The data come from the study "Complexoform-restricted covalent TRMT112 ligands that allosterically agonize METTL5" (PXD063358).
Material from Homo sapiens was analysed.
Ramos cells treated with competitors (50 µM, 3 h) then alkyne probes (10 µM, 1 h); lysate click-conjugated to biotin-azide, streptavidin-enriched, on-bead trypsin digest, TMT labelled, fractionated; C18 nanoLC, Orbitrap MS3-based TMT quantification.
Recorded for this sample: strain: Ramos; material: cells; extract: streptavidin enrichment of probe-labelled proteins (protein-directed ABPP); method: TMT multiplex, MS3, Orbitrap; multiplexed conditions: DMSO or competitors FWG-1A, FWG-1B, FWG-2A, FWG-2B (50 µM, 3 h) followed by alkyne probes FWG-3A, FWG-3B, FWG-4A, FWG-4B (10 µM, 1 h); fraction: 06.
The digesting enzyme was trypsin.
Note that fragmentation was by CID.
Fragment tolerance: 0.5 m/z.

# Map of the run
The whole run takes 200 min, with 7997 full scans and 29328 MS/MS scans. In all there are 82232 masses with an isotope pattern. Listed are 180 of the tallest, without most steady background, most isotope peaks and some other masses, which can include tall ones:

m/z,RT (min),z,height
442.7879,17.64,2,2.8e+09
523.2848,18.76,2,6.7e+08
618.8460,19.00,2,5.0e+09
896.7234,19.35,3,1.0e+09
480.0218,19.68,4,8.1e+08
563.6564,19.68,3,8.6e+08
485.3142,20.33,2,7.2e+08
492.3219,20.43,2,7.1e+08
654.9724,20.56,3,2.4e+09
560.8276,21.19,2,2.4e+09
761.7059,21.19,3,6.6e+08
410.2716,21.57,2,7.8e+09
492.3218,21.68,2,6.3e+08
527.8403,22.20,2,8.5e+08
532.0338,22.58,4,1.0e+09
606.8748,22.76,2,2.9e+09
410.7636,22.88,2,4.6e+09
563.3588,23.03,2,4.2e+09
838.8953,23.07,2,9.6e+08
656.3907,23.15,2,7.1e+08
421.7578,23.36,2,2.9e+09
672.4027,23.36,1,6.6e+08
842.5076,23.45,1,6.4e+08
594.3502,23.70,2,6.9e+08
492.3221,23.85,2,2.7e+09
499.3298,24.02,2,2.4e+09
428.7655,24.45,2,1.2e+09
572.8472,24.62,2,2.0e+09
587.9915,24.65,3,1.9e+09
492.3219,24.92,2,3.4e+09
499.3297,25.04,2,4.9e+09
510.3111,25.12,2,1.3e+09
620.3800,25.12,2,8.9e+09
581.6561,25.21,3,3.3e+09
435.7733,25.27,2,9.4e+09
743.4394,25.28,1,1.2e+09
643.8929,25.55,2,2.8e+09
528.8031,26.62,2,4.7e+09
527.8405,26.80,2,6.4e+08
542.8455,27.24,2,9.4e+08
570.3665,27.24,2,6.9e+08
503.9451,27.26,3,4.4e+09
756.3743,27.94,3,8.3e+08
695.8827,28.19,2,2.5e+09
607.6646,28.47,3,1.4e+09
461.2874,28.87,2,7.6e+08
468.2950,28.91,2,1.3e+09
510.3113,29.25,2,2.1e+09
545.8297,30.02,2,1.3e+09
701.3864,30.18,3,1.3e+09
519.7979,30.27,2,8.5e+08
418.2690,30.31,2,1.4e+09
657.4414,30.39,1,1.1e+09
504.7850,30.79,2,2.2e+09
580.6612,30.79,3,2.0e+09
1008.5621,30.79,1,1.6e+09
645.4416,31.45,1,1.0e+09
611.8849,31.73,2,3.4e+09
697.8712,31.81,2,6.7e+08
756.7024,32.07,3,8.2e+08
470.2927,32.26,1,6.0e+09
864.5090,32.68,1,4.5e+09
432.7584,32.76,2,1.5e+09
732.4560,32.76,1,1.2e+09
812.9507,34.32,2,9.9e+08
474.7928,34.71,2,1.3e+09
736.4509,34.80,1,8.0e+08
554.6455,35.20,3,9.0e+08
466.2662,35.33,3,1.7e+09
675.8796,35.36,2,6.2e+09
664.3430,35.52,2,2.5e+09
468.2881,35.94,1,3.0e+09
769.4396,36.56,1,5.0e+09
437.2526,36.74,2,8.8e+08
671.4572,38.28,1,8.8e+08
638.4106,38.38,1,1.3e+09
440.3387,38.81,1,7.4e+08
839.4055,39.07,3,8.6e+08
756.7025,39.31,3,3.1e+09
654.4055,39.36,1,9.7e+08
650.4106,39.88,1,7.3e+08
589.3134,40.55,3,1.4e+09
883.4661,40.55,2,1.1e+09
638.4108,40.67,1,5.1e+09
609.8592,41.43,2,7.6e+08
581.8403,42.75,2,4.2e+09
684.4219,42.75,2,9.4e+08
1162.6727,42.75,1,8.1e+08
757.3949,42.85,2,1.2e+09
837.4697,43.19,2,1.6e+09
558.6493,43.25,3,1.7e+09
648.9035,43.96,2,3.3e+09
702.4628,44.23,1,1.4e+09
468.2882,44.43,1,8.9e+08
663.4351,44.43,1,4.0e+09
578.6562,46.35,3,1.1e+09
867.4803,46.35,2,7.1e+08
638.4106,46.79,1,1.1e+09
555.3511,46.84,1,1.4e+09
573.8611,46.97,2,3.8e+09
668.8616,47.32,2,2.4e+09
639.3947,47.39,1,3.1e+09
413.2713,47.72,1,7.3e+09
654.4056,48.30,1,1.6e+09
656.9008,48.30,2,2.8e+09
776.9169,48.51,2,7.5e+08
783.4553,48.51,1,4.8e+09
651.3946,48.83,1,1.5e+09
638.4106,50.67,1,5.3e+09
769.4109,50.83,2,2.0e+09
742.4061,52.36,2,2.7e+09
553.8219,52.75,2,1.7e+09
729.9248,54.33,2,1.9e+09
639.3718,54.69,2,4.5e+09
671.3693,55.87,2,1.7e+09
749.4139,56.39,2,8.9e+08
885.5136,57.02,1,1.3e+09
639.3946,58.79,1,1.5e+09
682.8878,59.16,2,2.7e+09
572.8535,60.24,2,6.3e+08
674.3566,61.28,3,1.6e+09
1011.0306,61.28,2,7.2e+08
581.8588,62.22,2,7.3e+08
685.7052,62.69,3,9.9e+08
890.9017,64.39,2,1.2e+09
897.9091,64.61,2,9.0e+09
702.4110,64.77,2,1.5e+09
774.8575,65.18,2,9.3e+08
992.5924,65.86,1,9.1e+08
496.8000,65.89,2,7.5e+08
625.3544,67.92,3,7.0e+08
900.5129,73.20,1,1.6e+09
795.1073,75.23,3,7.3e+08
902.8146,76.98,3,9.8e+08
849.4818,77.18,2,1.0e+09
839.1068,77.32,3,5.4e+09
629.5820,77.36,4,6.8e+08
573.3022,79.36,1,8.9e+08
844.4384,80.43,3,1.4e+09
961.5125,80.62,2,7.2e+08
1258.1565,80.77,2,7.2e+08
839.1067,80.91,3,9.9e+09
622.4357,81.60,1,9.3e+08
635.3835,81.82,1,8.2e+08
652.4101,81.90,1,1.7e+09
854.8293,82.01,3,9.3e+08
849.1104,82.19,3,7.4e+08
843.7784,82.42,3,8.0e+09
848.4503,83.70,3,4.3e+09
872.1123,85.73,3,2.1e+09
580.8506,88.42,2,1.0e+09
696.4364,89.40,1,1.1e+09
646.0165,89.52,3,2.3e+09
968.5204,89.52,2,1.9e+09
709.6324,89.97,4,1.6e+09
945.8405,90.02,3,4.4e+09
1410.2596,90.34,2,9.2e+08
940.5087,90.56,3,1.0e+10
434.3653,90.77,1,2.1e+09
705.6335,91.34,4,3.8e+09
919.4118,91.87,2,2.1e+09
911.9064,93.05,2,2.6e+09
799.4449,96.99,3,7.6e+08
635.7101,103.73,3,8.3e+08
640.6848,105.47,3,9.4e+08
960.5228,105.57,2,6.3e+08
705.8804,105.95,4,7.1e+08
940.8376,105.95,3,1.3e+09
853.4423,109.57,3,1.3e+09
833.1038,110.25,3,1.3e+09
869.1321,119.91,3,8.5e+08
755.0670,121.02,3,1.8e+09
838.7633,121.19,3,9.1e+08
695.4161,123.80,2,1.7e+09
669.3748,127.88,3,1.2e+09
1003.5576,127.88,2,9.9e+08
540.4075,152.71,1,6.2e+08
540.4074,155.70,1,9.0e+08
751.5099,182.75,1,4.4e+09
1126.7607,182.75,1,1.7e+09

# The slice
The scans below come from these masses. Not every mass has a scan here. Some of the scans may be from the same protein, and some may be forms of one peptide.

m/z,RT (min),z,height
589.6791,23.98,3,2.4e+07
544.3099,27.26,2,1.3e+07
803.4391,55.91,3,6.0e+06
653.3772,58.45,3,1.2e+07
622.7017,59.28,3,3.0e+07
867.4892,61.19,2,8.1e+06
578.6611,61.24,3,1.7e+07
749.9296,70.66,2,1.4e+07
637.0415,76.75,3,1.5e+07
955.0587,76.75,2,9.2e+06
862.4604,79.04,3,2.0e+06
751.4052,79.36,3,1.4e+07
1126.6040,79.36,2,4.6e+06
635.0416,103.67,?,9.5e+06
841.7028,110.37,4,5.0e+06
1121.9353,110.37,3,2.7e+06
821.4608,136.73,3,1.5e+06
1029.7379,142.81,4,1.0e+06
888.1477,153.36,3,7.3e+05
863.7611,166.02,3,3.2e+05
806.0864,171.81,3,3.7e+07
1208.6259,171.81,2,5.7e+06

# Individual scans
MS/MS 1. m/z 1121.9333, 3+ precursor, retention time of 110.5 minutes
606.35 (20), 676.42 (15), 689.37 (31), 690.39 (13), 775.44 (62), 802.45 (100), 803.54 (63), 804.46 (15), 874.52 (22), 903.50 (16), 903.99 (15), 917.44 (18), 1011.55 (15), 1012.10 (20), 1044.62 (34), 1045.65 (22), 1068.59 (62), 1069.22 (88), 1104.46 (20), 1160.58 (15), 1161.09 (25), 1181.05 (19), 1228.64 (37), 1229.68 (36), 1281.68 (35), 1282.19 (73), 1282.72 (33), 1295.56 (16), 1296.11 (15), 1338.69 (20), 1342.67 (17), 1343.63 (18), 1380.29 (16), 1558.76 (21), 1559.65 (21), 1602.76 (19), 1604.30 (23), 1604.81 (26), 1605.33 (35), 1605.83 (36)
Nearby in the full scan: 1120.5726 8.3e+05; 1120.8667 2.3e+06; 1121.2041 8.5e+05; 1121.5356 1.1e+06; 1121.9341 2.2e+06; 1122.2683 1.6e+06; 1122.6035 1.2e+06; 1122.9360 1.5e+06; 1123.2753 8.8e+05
Peak assignments: 689.37 -> y6, 802.45 -> y7, 917.44 -> y8, 1228.64 -> y11, 1342.67 -> y12, 1558.76 -> y14, 1161.09 -> y18 2+, 606.35 -> b3, 1044.62 -> b7, 1605.83 -> b9, 903.50 -> b11 2+, 1011.55 -> b13 2+, 1068.59 -> b14 2+, 1282.19 -> b18 2+, 1338.69 -> b19 2+, 690.39 -> y6 iso1, 803.54 -> y7 iso1, 1045.65 -> b7 iso1, 1343.63 -> y12 iso1, 1559.65 -> y14 iso1
Possible sequences:
1. (+304.21)-TAEPLLDK(+304.21)ESISENPTLDLPC(+57.02)SIGR, good, 90%
From: Metal-response element-binding transcription factor 2 (MTF2, Q9Y483)

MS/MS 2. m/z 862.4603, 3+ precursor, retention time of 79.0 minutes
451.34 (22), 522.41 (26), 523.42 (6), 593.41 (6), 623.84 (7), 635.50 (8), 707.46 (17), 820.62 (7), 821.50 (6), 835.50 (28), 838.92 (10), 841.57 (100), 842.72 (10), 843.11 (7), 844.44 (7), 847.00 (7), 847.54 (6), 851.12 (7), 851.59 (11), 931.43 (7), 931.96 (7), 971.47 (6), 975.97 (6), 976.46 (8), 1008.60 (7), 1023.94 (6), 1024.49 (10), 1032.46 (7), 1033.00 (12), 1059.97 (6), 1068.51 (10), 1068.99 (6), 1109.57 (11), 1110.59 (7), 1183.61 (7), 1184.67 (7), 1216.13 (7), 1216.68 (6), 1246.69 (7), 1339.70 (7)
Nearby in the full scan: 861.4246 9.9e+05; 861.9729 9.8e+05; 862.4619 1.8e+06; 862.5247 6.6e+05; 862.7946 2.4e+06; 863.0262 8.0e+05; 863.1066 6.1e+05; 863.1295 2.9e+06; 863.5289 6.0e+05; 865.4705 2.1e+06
Peak assignments: 451.34 -> y1, 522.41 -> y2, 635.50 -> y3, 1008.60 -> y6, 1109.57 -> y7, 1246.69 -> y8, 623.84 -> y8 2+, 971.47 -> b6, 1183.61 -> b8, 1339.70 -> b10, 847.00 -> b13 2+, 975.97 -> b15 2+, 1033.00 -> b16 2+, 1068.51 -> b17 2+, 1110.59 -> y7 iso1
Possible sequences:
1. (+304.21)-AM(+15.99)GDYLIVGVHTDEEIAK(+304.21), firm, 99%
From: Ethanolamine-phosphate cytidylyltransferase (PCYT2, Q99447)

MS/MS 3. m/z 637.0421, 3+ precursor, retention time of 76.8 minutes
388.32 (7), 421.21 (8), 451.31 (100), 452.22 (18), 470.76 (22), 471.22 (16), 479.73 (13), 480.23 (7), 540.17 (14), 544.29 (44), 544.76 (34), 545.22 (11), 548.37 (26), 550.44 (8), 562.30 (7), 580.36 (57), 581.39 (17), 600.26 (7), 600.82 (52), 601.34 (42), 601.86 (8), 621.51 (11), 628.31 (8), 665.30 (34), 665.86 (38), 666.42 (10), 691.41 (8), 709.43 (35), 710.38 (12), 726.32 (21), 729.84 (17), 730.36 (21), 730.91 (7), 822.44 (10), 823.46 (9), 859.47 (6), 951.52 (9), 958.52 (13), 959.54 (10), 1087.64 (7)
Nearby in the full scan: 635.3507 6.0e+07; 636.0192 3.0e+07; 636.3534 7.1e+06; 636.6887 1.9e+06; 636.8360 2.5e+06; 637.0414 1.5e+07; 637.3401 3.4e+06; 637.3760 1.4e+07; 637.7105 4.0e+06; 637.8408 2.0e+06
Peak assignments: 451.31 -> y1, 580.36 -> y2, 709.43 -> y3, 822.44 -> y4, 951.52 -> y5, 859.47 -> b6, 958.52 -> b7, 479.73 -> b7 2+, 1087.64 -> b8, 544.29 -> b8 2+, 600.82 -> b9 2+, 665.86 -> b10 2+, 730.36 -> b11 2+, 562.30 -> y2-H2O, 691.41 -> y3-H2O, 421.21 -> b6-H2O 2+, 470.76 -> b7-H2O 2+, 452.22 -> y1 iso1, 581.39 -> y2 iso1, 710.38 -> y3 iso1
Possible sequences:
1. (+304.21)-SVPVATVELEEK(+304.21), firm, 99%
From: RNA polymerase II elongation factor ELL3 (ELL3, Q9HB65)

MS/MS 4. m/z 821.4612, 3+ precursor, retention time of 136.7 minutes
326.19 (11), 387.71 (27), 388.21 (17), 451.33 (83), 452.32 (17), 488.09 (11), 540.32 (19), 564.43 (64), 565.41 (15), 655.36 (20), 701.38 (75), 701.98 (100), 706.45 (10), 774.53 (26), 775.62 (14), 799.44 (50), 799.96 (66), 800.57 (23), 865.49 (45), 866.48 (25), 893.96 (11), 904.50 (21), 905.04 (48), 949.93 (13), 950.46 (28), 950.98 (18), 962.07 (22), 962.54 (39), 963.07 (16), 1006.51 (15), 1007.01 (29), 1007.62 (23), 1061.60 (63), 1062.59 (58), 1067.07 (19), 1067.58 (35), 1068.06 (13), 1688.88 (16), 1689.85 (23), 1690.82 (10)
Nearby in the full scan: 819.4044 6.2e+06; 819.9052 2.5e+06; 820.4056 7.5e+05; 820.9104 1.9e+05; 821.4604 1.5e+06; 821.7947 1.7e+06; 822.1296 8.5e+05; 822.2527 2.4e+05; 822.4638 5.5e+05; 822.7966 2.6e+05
Peak assignments: 451.33 -> y1, 564.43 -> y2, 774.53 -> y4, 387.71 -> y4 2+, 701.38 -> y10 2+, 799.44 -> y12 2+, 904.50 -> y14 2+, 962.07 -> y15 2+, 1067.58 -> y17 2+, 540.32 -> b5, 655.36 -> b6, 865.49 -> b8, 962.54 -> b9, 1061.60 -> b10, 1688.88 -> b16, 950.46 -> b18 2+, 1007.01 -> b19 2+, 452.32 -> y1 iso1, 565.41 -> y2 iso1, 775.62 -> y4 iso1, 866.48 -> b8 iso1
Possible sequences:
1. SELPLDPLPVPTEEGNPLLK(+304.21), good, 90%
From: Neutral amino acid transporter B(0) (SLC1A5, Q15758)

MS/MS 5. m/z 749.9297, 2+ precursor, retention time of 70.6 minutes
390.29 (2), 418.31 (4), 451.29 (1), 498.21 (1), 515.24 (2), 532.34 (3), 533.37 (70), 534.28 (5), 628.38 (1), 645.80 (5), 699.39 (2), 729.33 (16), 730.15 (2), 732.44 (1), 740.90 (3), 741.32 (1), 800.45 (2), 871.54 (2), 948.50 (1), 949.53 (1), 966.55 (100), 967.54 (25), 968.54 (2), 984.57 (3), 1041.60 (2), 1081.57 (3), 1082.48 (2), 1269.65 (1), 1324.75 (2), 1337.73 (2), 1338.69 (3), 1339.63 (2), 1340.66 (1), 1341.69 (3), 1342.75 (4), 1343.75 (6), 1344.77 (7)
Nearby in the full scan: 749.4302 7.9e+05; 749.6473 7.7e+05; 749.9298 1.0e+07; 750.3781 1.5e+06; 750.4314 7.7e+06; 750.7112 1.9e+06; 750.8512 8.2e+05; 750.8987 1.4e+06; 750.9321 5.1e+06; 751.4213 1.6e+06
Peak assignments: 966.55 -> y10, 1081.57 -> y11, 418.31 -> b1, 533.37 -> b2, 800.45 -> b5, 871.54 -> b6, 984.57 -> b7, 1041.60 -> b8, 1324.75 -> b11, 948.50 -> y10-H2O, 532.34 -> y11-H2O 2+, 390.29 -> a1, 740.90 -> p-H2O 2+, 534.28 -> b2 iso1, 967.54 -> y10 iso1, 1082.48 -> y11 iso1
Possible sequences:
1. (+304.21)-LDPGLALGPGER, firm, 99%
From: Kinesin-like protein KIFC1 (KIFC1, Q9BW19)

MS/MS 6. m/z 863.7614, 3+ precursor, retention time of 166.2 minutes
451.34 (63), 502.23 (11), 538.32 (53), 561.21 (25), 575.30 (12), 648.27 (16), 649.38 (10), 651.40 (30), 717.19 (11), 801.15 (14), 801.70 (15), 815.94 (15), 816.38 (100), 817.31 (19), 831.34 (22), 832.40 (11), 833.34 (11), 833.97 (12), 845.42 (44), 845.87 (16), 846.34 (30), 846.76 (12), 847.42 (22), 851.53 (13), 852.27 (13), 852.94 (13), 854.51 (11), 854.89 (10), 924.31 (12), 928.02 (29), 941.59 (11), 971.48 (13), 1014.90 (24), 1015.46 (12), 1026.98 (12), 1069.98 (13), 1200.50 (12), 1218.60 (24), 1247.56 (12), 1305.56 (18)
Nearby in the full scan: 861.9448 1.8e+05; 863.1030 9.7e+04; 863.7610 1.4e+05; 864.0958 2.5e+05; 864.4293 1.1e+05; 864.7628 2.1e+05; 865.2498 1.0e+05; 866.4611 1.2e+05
Peak assignments: 451.34 -> y1, 538.32 -> y2, 651.40 -> y3, 928.02 -> y14 2+, 971.48 -> y15 2+, 1014.90 -> y16 2+, 1200.50 -> y19 2+, 561.21 -> b4, 648.27 -> b5, 1247.56 -> b11, 833.34 -> b15 2+, 1069.98 -> b19 2+, 717.19 -> b6-H2O, 816.38 -> b7-H2O, 817.31 -> b7-H2O iso1
Possible sequences:
1. (+42.01)-M(+15.99)EELSSVGEQVFAAEC(+57.02)ILSK(+304.21), firm, 99%
From: Chromobox protein homolog 2 (CBX2, Q14781)

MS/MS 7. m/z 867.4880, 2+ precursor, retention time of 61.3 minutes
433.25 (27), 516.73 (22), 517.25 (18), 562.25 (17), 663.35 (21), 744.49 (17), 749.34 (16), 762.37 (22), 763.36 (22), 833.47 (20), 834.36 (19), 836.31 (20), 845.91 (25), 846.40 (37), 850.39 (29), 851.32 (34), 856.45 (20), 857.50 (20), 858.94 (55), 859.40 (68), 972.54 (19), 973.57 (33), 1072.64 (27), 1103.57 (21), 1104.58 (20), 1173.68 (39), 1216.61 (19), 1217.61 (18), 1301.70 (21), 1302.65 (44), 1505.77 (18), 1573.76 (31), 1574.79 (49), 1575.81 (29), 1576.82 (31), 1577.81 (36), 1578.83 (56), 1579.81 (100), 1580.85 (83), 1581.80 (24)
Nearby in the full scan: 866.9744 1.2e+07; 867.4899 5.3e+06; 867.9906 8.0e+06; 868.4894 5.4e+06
Peak assignments: 972.54 -> y9, 1301.70 -> y12, 433.25 -> b1, 562.25 -> b2, 663.35 -> b3, 762.37 -> b4, 833.47 -> b5, 1103.57 -> b8, 1216.61 -> b9, 744.49 -> b4-H2O, 858.94 -> p-H2O 2+, 859.40 -> p-NH3 2+
Possible sequences:
1. (+304.21)-QETVAQAALLTER, firm, 99%
From: Kinesin-like protein KIFC1 (KIFC1, Q9BW19)

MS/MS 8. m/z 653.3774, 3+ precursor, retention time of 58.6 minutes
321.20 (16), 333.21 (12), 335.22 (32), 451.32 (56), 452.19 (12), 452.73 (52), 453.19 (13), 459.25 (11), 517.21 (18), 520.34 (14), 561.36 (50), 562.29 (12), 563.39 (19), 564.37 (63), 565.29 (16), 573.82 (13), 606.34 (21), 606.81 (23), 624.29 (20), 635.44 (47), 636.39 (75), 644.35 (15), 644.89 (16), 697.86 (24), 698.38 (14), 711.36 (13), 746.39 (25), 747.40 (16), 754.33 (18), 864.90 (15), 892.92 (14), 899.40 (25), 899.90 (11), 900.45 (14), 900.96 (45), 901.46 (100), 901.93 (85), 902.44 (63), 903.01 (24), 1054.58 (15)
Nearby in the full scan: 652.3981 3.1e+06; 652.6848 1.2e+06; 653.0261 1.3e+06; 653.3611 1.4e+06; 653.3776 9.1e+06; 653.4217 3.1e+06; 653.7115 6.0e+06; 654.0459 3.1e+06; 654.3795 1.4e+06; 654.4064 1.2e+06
Peak assignments: 451.32 -> y1, 564.37 -> y2, 711.36 -> y3, 1054.58 -> y6, 452.73 -> b5 2+, 517.21 -> b6 2+, 573.82 -> b7 2+, 624.29 -> b8 2+, 697.86 -> b9 2+, 754.33 -> b10 2+, 452.19 -> y1 iso1, 565.29 -> y2 iso1
Possible sequences:
1. (+304.21)-AQREDELTFIK(+304.21), firm, 99%
From: 1-phosphatidylinositol 4,5-bisphosphate phosphodiesterase gamma-1 (PLCG1, P19174)

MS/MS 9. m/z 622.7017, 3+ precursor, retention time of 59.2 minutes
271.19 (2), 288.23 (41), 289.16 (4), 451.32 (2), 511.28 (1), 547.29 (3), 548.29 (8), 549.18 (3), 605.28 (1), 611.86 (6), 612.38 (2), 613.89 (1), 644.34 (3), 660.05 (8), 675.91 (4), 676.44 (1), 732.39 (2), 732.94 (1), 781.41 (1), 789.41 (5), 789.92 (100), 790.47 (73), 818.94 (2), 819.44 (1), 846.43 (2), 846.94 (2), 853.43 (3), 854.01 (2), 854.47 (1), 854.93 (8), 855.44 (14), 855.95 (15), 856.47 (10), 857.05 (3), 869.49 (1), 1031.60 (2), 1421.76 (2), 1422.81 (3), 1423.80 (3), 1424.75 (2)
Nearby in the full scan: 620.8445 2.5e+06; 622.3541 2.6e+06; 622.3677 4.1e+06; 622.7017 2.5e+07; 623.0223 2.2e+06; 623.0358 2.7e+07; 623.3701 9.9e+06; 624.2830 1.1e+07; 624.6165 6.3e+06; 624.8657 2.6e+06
Peak assignments: 288.23 -> y2, 644.34 -> y6, 660.05 -> y9 2+, 548.29 -> b3, 547.29 -> b5 2+, 611.86 -> b6 2+, 675.91 -> b8 2+, 732.39 -> b9 2+, 789.92 -> b10 2+, 846.43 -> b11 2+, 549.18 -> b3 iso1
Possible sequences:
1. (+304.21)-GADK(+304.21)IEGAIDIR, firm, 99%
From: 1-phosphatidylinositol 4,5-bisphosphate phosphodiesterase gamma-1 (PLCG1, P19174)

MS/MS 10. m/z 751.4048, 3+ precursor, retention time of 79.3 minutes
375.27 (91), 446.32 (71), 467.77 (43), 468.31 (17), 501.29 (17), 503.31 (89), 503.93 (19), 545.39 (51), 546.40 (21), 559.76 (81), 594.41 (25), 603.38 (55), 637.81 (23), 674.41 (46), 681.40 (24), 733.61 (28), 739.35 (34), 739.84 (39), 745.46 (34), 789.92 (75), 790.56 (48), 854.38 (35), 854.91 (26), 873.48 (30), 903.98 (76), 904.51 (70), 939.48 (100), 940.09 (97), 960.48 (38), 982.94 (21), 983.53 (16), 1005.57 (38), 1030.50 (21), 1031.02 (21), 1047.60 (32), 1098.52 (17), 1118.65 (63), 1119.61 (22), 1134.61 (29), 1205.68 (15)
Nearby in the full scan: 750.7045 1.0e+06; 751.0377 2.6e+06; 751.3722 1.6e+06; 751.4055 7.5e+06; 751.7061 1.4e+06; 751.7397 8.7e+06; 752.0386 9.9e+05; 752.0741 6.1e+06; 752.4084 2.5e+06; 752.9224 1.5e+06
Peak assignments: 375.27 -> y3, 446.32 -> y4, 545.39 -> y5, 674.41 -> y6, 745.46 -> y7, 873.48 -> y8, 960.48 -> y9, 1047.60 -> y10, 1134.61 -> y11, 1005.57 -> b7, 1118.65 -> b8, 1205.68 -> b9, 603.38 -> b9 2+, 789.92 -> b13 2+, 854.91 -> b14 2+, 903.98 -> b15 2+, 939.48 -> b16 2+, 982.94 -> b17 2+, 594.41 -> b9-H2O 2+, 637.81 -> b10-H2O 2+, 681.40 -> b11-H2O 2+, 1030.50 -> y10-NH3 or b18-H2O 2+, 1119.61 -> b8 iso1
Possible sequences:
1. (+304.21)-LQTSEAALSSSQAEVASLR, firm, 99%
From: Kinesin-like protein KIFC1 (KIFC1, Q9BW19)

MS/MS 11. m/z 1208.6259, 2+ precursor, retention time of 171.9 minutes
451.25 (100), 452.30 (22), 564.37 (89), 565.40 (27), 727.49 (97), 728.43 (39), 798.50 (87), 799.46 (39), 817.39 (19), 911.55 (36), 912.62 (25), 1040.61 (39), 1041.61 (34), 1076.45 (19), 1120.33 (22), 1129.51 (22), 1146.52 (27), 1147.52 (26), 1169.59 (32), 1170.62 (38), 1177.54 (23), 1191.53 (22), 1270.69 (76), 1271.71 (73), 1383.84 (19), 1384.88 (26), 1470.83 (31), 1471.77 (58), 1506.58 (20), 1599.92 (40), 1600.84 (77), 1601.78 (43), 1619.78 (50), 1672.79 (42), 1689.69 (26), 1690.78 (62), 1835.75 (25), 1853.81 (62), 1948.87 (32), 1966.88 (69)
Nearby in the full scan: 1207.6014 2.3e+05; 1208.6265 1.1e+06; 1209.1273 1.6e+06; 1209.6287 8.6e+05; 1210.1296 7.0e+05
Peak assignments: 451.25 -> y1, 564.37 -> y2, 727.49 -> y3, 798.50 -> y4, 911.55 -> y5, 1040.61 -> y6, 1169.59 -> y7, 1270.69 -> y8, 1383.84 -> y9, 1470.83 -> y10, 1599.92 -> y11, 817.39 -> b7, 1146.52 -> b10, 1689.69 -> b15, 1129.51 -> b10-NH3, 1835.75 -> b16-NH3, 1948.87 -> b17-NH3, 452.30 -> y1 iso1, 565.40 -> y2 iso1, 728.43 -> y3 iso1, 799.46 -> y4 iso1, 912.62 -> y5 iso1, 1271.71 -> y8 iso1
Possible sequences:
1. ADLEM(+15.99)QIESLTEELAYLK(+304.21), firm, 99%
From: Keratin, type I cytoskeletal 10 (KRT10, P13645) (or a close relative), a common contaminant

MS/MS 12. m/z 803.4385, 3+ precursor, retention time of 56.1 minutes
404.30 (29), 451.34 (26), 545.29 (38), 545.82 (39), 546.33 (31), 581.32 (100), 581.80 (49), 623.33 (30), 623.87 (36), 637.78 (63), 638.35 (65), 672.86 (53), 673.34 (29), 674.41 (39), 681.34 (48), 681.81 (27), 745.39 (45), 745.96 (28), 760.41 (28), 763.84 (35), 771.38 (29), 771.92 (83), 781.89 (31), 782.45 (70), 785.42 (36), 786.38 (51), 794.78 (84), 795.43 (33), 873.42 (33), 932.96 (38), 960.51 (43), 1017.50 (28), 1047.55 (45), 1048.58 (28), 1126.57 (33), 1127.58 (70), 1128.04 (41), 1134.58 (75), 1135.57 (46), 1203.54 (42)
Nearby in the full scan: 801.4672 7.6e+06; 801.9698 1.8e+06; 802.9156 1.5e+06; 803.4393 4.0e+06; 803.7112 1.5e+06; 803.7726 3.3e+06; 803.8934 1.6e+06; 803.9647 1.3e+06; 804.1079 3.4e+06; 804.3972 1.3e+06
Against scan 10, this peptide measures about 156.10 Da heavier. The peaks in common include that scan's y5, y6, y7, y8, y9, y10 and y11. Shifted by that mass, divided by the ion's charge: scan 10's b9 2+ to 681.34 (b10 2+ here), b14 2+ to 932.96 (b15 2+ here), b16 2+ to 1017.50 (b17 2+ here).
Peak assignments: 545.29 -> y5, 674.41 -> y6, 745.39 -> y7, 873.42 -> y8, 960.51 -> y9, 1047.55 -> y10, 1134.58 -> y11, 545.82 -> b7 2+, 581.32 -> b8 2+, 681.34 -> b10 2+, 932.96 -> b15 2+, 1017.50 -> b17 2+, 1048.58 -> y10 iso1, 1135.57 -> y11 iso1
Possible sequences:
1. (+304.21)-RLQTSEAALSSSQAEVASLR, firm, 99%
From: Kinesin-like protein KIFC1 (KIFC1, Q9BW19)

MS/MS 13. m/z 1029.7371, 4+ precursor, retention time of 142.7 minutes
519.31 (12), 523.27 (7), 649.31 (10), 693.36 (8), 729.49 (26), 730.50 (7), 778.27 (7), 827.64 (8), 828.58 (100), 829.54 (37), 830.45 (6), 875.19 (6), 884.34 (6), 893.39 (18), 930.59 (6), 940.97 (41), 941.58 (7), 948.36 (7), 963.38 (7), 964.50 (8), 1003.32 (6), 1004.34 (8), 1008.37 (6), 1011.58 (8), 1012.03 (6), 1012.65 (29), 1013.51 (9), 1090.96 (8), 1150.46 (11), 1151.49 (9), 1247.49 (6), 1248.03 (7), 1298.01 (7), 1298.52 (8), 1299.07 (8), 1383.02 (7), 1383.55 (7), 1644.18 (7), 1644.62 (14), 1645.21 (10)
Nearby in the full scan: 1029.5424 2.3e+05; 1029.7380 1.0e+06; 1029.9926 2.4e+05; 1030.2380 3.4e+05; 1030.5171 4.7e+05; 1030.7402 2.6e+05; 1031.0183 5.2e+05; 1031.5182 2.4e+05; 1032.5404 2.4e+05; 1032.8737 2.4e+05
Peak assignments: 649.31 -> y5, 778.27 -> y6, 893.39 -> y7, 1150.46 -> y9, 948.36 -> y15 2+, 1247.49 -> y20 2+, 1298.01 -> y21 2+, 1383.55 -> y23 2+, 1644.62 -> y28 2+, 519.31 -> b2, 729.49 -> b4, 828.58 -> b5, 1004.34 -> y8-H2O, 1003.32 -> y16-H2O 2+, 1012.65 -> b7 or y16 2+, 730.50 -> b4 iso1, 829.54 -> b5 iso1, 1151.49 -> y9 iso1
Possible sequences:
1. (+304.21)-TLPLVPSPLQGLTNQDLQEGEDWEQEDEDM(+15.99)DPR selected as M+1, fair, 80%
2. something else, speculative, 20%
From: RNA polymerase II elongation factor ELL3 (ELL3, Q9HB65), if the peptide is right

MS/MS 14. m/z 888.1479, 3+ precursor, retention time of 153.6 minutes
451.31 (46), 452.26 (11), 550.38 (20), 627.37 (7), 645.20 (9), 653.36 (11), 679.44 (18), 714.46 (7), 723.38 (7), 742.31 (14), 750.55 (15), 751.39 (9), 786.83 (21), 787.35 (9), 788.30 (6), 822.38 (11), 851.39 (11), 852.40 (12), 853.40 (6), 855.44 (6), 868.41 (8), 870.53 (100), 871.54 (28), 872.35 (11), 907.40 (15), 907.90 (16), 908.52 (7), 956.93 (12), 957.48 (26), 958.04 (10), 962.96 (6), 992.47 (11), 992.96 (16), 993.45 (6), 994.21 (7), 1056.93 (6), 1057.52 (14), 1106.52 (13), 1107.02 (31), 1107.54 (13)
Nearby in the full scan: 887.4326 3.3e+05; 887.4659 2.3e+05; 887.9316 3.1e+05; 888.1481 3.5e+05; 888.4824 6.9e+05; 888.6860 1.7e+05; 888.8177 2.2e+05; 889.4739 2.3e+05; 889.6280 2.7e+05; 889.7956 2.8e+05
Peak assignments: 451.31 -> y1, 550.38 -> y2, 679.44 -> y3, 653.36 -> b6, 907.90 -> b16 2+, 992.96 -> b18 2+, 1057.52 -> b19 2+, 1107.02 -> b20 2+, 750.55 -> y4 or b7, 956.93 -> y14 2+ or b17 2+, 452.26 -> y1 iso1
Possible sequences:
1. LSLEPLPC(+57.02)YQLELDAAVAEVK(+304.21), good, 90%
From: NudC domain-containing protein 1 (NUDCD1, Q96RS6)

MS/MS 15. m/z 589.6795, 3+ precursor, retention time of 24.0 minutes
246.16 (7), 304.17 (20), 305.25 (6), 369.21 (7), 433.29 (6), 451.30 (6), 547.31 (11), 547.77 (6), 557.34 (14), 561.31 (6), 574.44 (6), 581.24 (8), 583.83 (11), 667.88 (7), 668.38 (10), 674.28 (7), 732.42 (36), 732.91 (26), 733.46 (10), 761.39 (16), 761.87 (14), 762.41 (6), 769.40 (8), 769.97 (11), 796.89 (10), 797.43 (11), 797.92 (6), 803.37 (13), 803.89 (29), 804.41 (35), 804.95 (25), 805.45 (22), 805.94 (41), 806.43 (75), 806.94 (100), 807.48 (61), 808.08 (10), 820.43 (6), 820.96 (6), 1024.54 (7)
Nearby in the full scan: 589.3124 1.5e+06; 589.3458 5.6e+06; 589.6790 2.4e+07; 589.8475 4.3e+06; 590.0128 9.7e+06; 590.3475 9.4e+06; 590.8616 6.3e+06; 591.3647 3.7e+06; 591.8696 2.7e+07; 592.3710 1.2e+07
Peak assignments: 304.17 -> y2, 561.31 -> y4, 674.28 -> y5, 803.37 -> y6, 369.21 -> b1 2+, 547.31 -> b4 2+, 668.38 -> b6 2+, 732.42 -> b7 2+, 797.43 -> b8 2+, 583.83 -> p-H2O 3+
Possible sequences:
1. (+304.21)-K(+304.21)QVELQEER, good, 90%
From: Kinesin-like protein KIFC1 (KIFC1, Q9BW19)

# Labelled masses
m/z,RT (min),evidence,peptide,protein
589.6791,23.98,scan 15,(+304.21)-K(+304.21)QVELQEER,KIFC1
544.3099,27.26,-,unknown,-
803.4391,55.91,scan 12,(+304.21)-RLQTSEAALSSSQAEVASLR,KIFC1
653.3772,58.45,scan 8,(+304.21)-AQREDELTFIK(+304.21),PLCG1
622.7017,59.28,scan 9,(+304.21)-GADK(+304.21)IEGAIDIR,PLCG1
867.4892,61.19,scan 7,(+304.21)-QETVAQAALLTER,KIFC1
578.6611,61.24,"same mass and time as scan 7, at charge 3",(+304.21)-QETVAQAALLTER,KIFC1
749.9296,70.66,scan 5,(+304.21)-LDPGLALGPGER,KIFC1
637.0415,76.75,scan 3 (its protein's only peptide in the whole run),(+304.21)-SVPVATVELEEK(+304.21),ELL3 (rests on one peptide)
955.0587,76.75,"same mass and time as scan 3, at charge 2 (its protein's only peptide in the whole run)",(+304.21)-SVPVATVELEEK(+304.21),ELL3 (rests on one peptide)
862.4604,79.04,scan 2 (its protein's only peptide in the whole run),(+304.21)-AM(+15.99)GDYLIVGVHTDEEIAK(+304.21),PCYT2 (rests on one peptide)
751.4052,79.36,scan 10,(+304.21)-LQTSEAALSSSQAEVASLR,KIFC1
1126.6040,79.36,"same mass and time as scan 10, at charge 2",(+304.21)-LQTSEAALSSSQAEVASLR,KIFC1
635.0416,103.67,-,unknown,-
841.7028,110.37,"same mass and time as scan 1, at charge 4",(+304.21)-TAEPLLDK(+304.21)ESISENPTLDLPC(+57.02)SIGR,MTF2
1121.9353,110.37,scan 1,(+304.21)-TAEPLLDK(+304.21)ESISENPTLDLPC(+57.02)SIGR,MTF2
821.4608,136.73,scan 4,SELPLDPLPVPTEEGNPLLK(+304.21),SLC1A5
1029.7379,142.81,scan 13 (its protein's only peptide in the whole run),(+304.21)-TLPLVPSPLQGLTNQDLQEGEDWEQEDEDM(+15.99)DPR selected as M+1 (uncertain),"ELL3, if the peptide is right (rests on one peptide)"
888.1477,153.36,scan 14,LSLEPLPC(+57.02)YQLELDAAVAEVK(+304.21),NUDCD1
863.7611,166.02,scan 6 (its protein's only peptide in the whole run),(+42.01)-M(+15.99)EELSSVGEQVFAAEC(+57.02)ILSK(+304.21),CBX2 (rests on one peptide)
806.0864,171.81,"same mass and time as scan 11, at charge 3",ADLEM(+15.99)QIESLTEELAYLK(+304.21),"KRT10 (or a close relative), a contaminant"
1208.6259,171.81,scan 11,ADLEM(+15.99)QIESLTEELAYLK(+304.21),"KRT10 (or a close relative), a contaminant"

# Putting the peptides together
- Scans 5, 7, 10, 12 and 15: 5 peptides of Kinesin-like protein KIFC1 (KIFC1, Q9BW19). These scans cover residues 233-241, 254-286 and 572-583 of its 673 residues.
- Scans 8 and 9: 2 peptides of 1-phosphatidylinositol 4,5-bisphosphate phosphodiesterase gamma-1 (PLCG1, P19174). These scans cover residues 65-76 and 804-814 of its 1290 residues.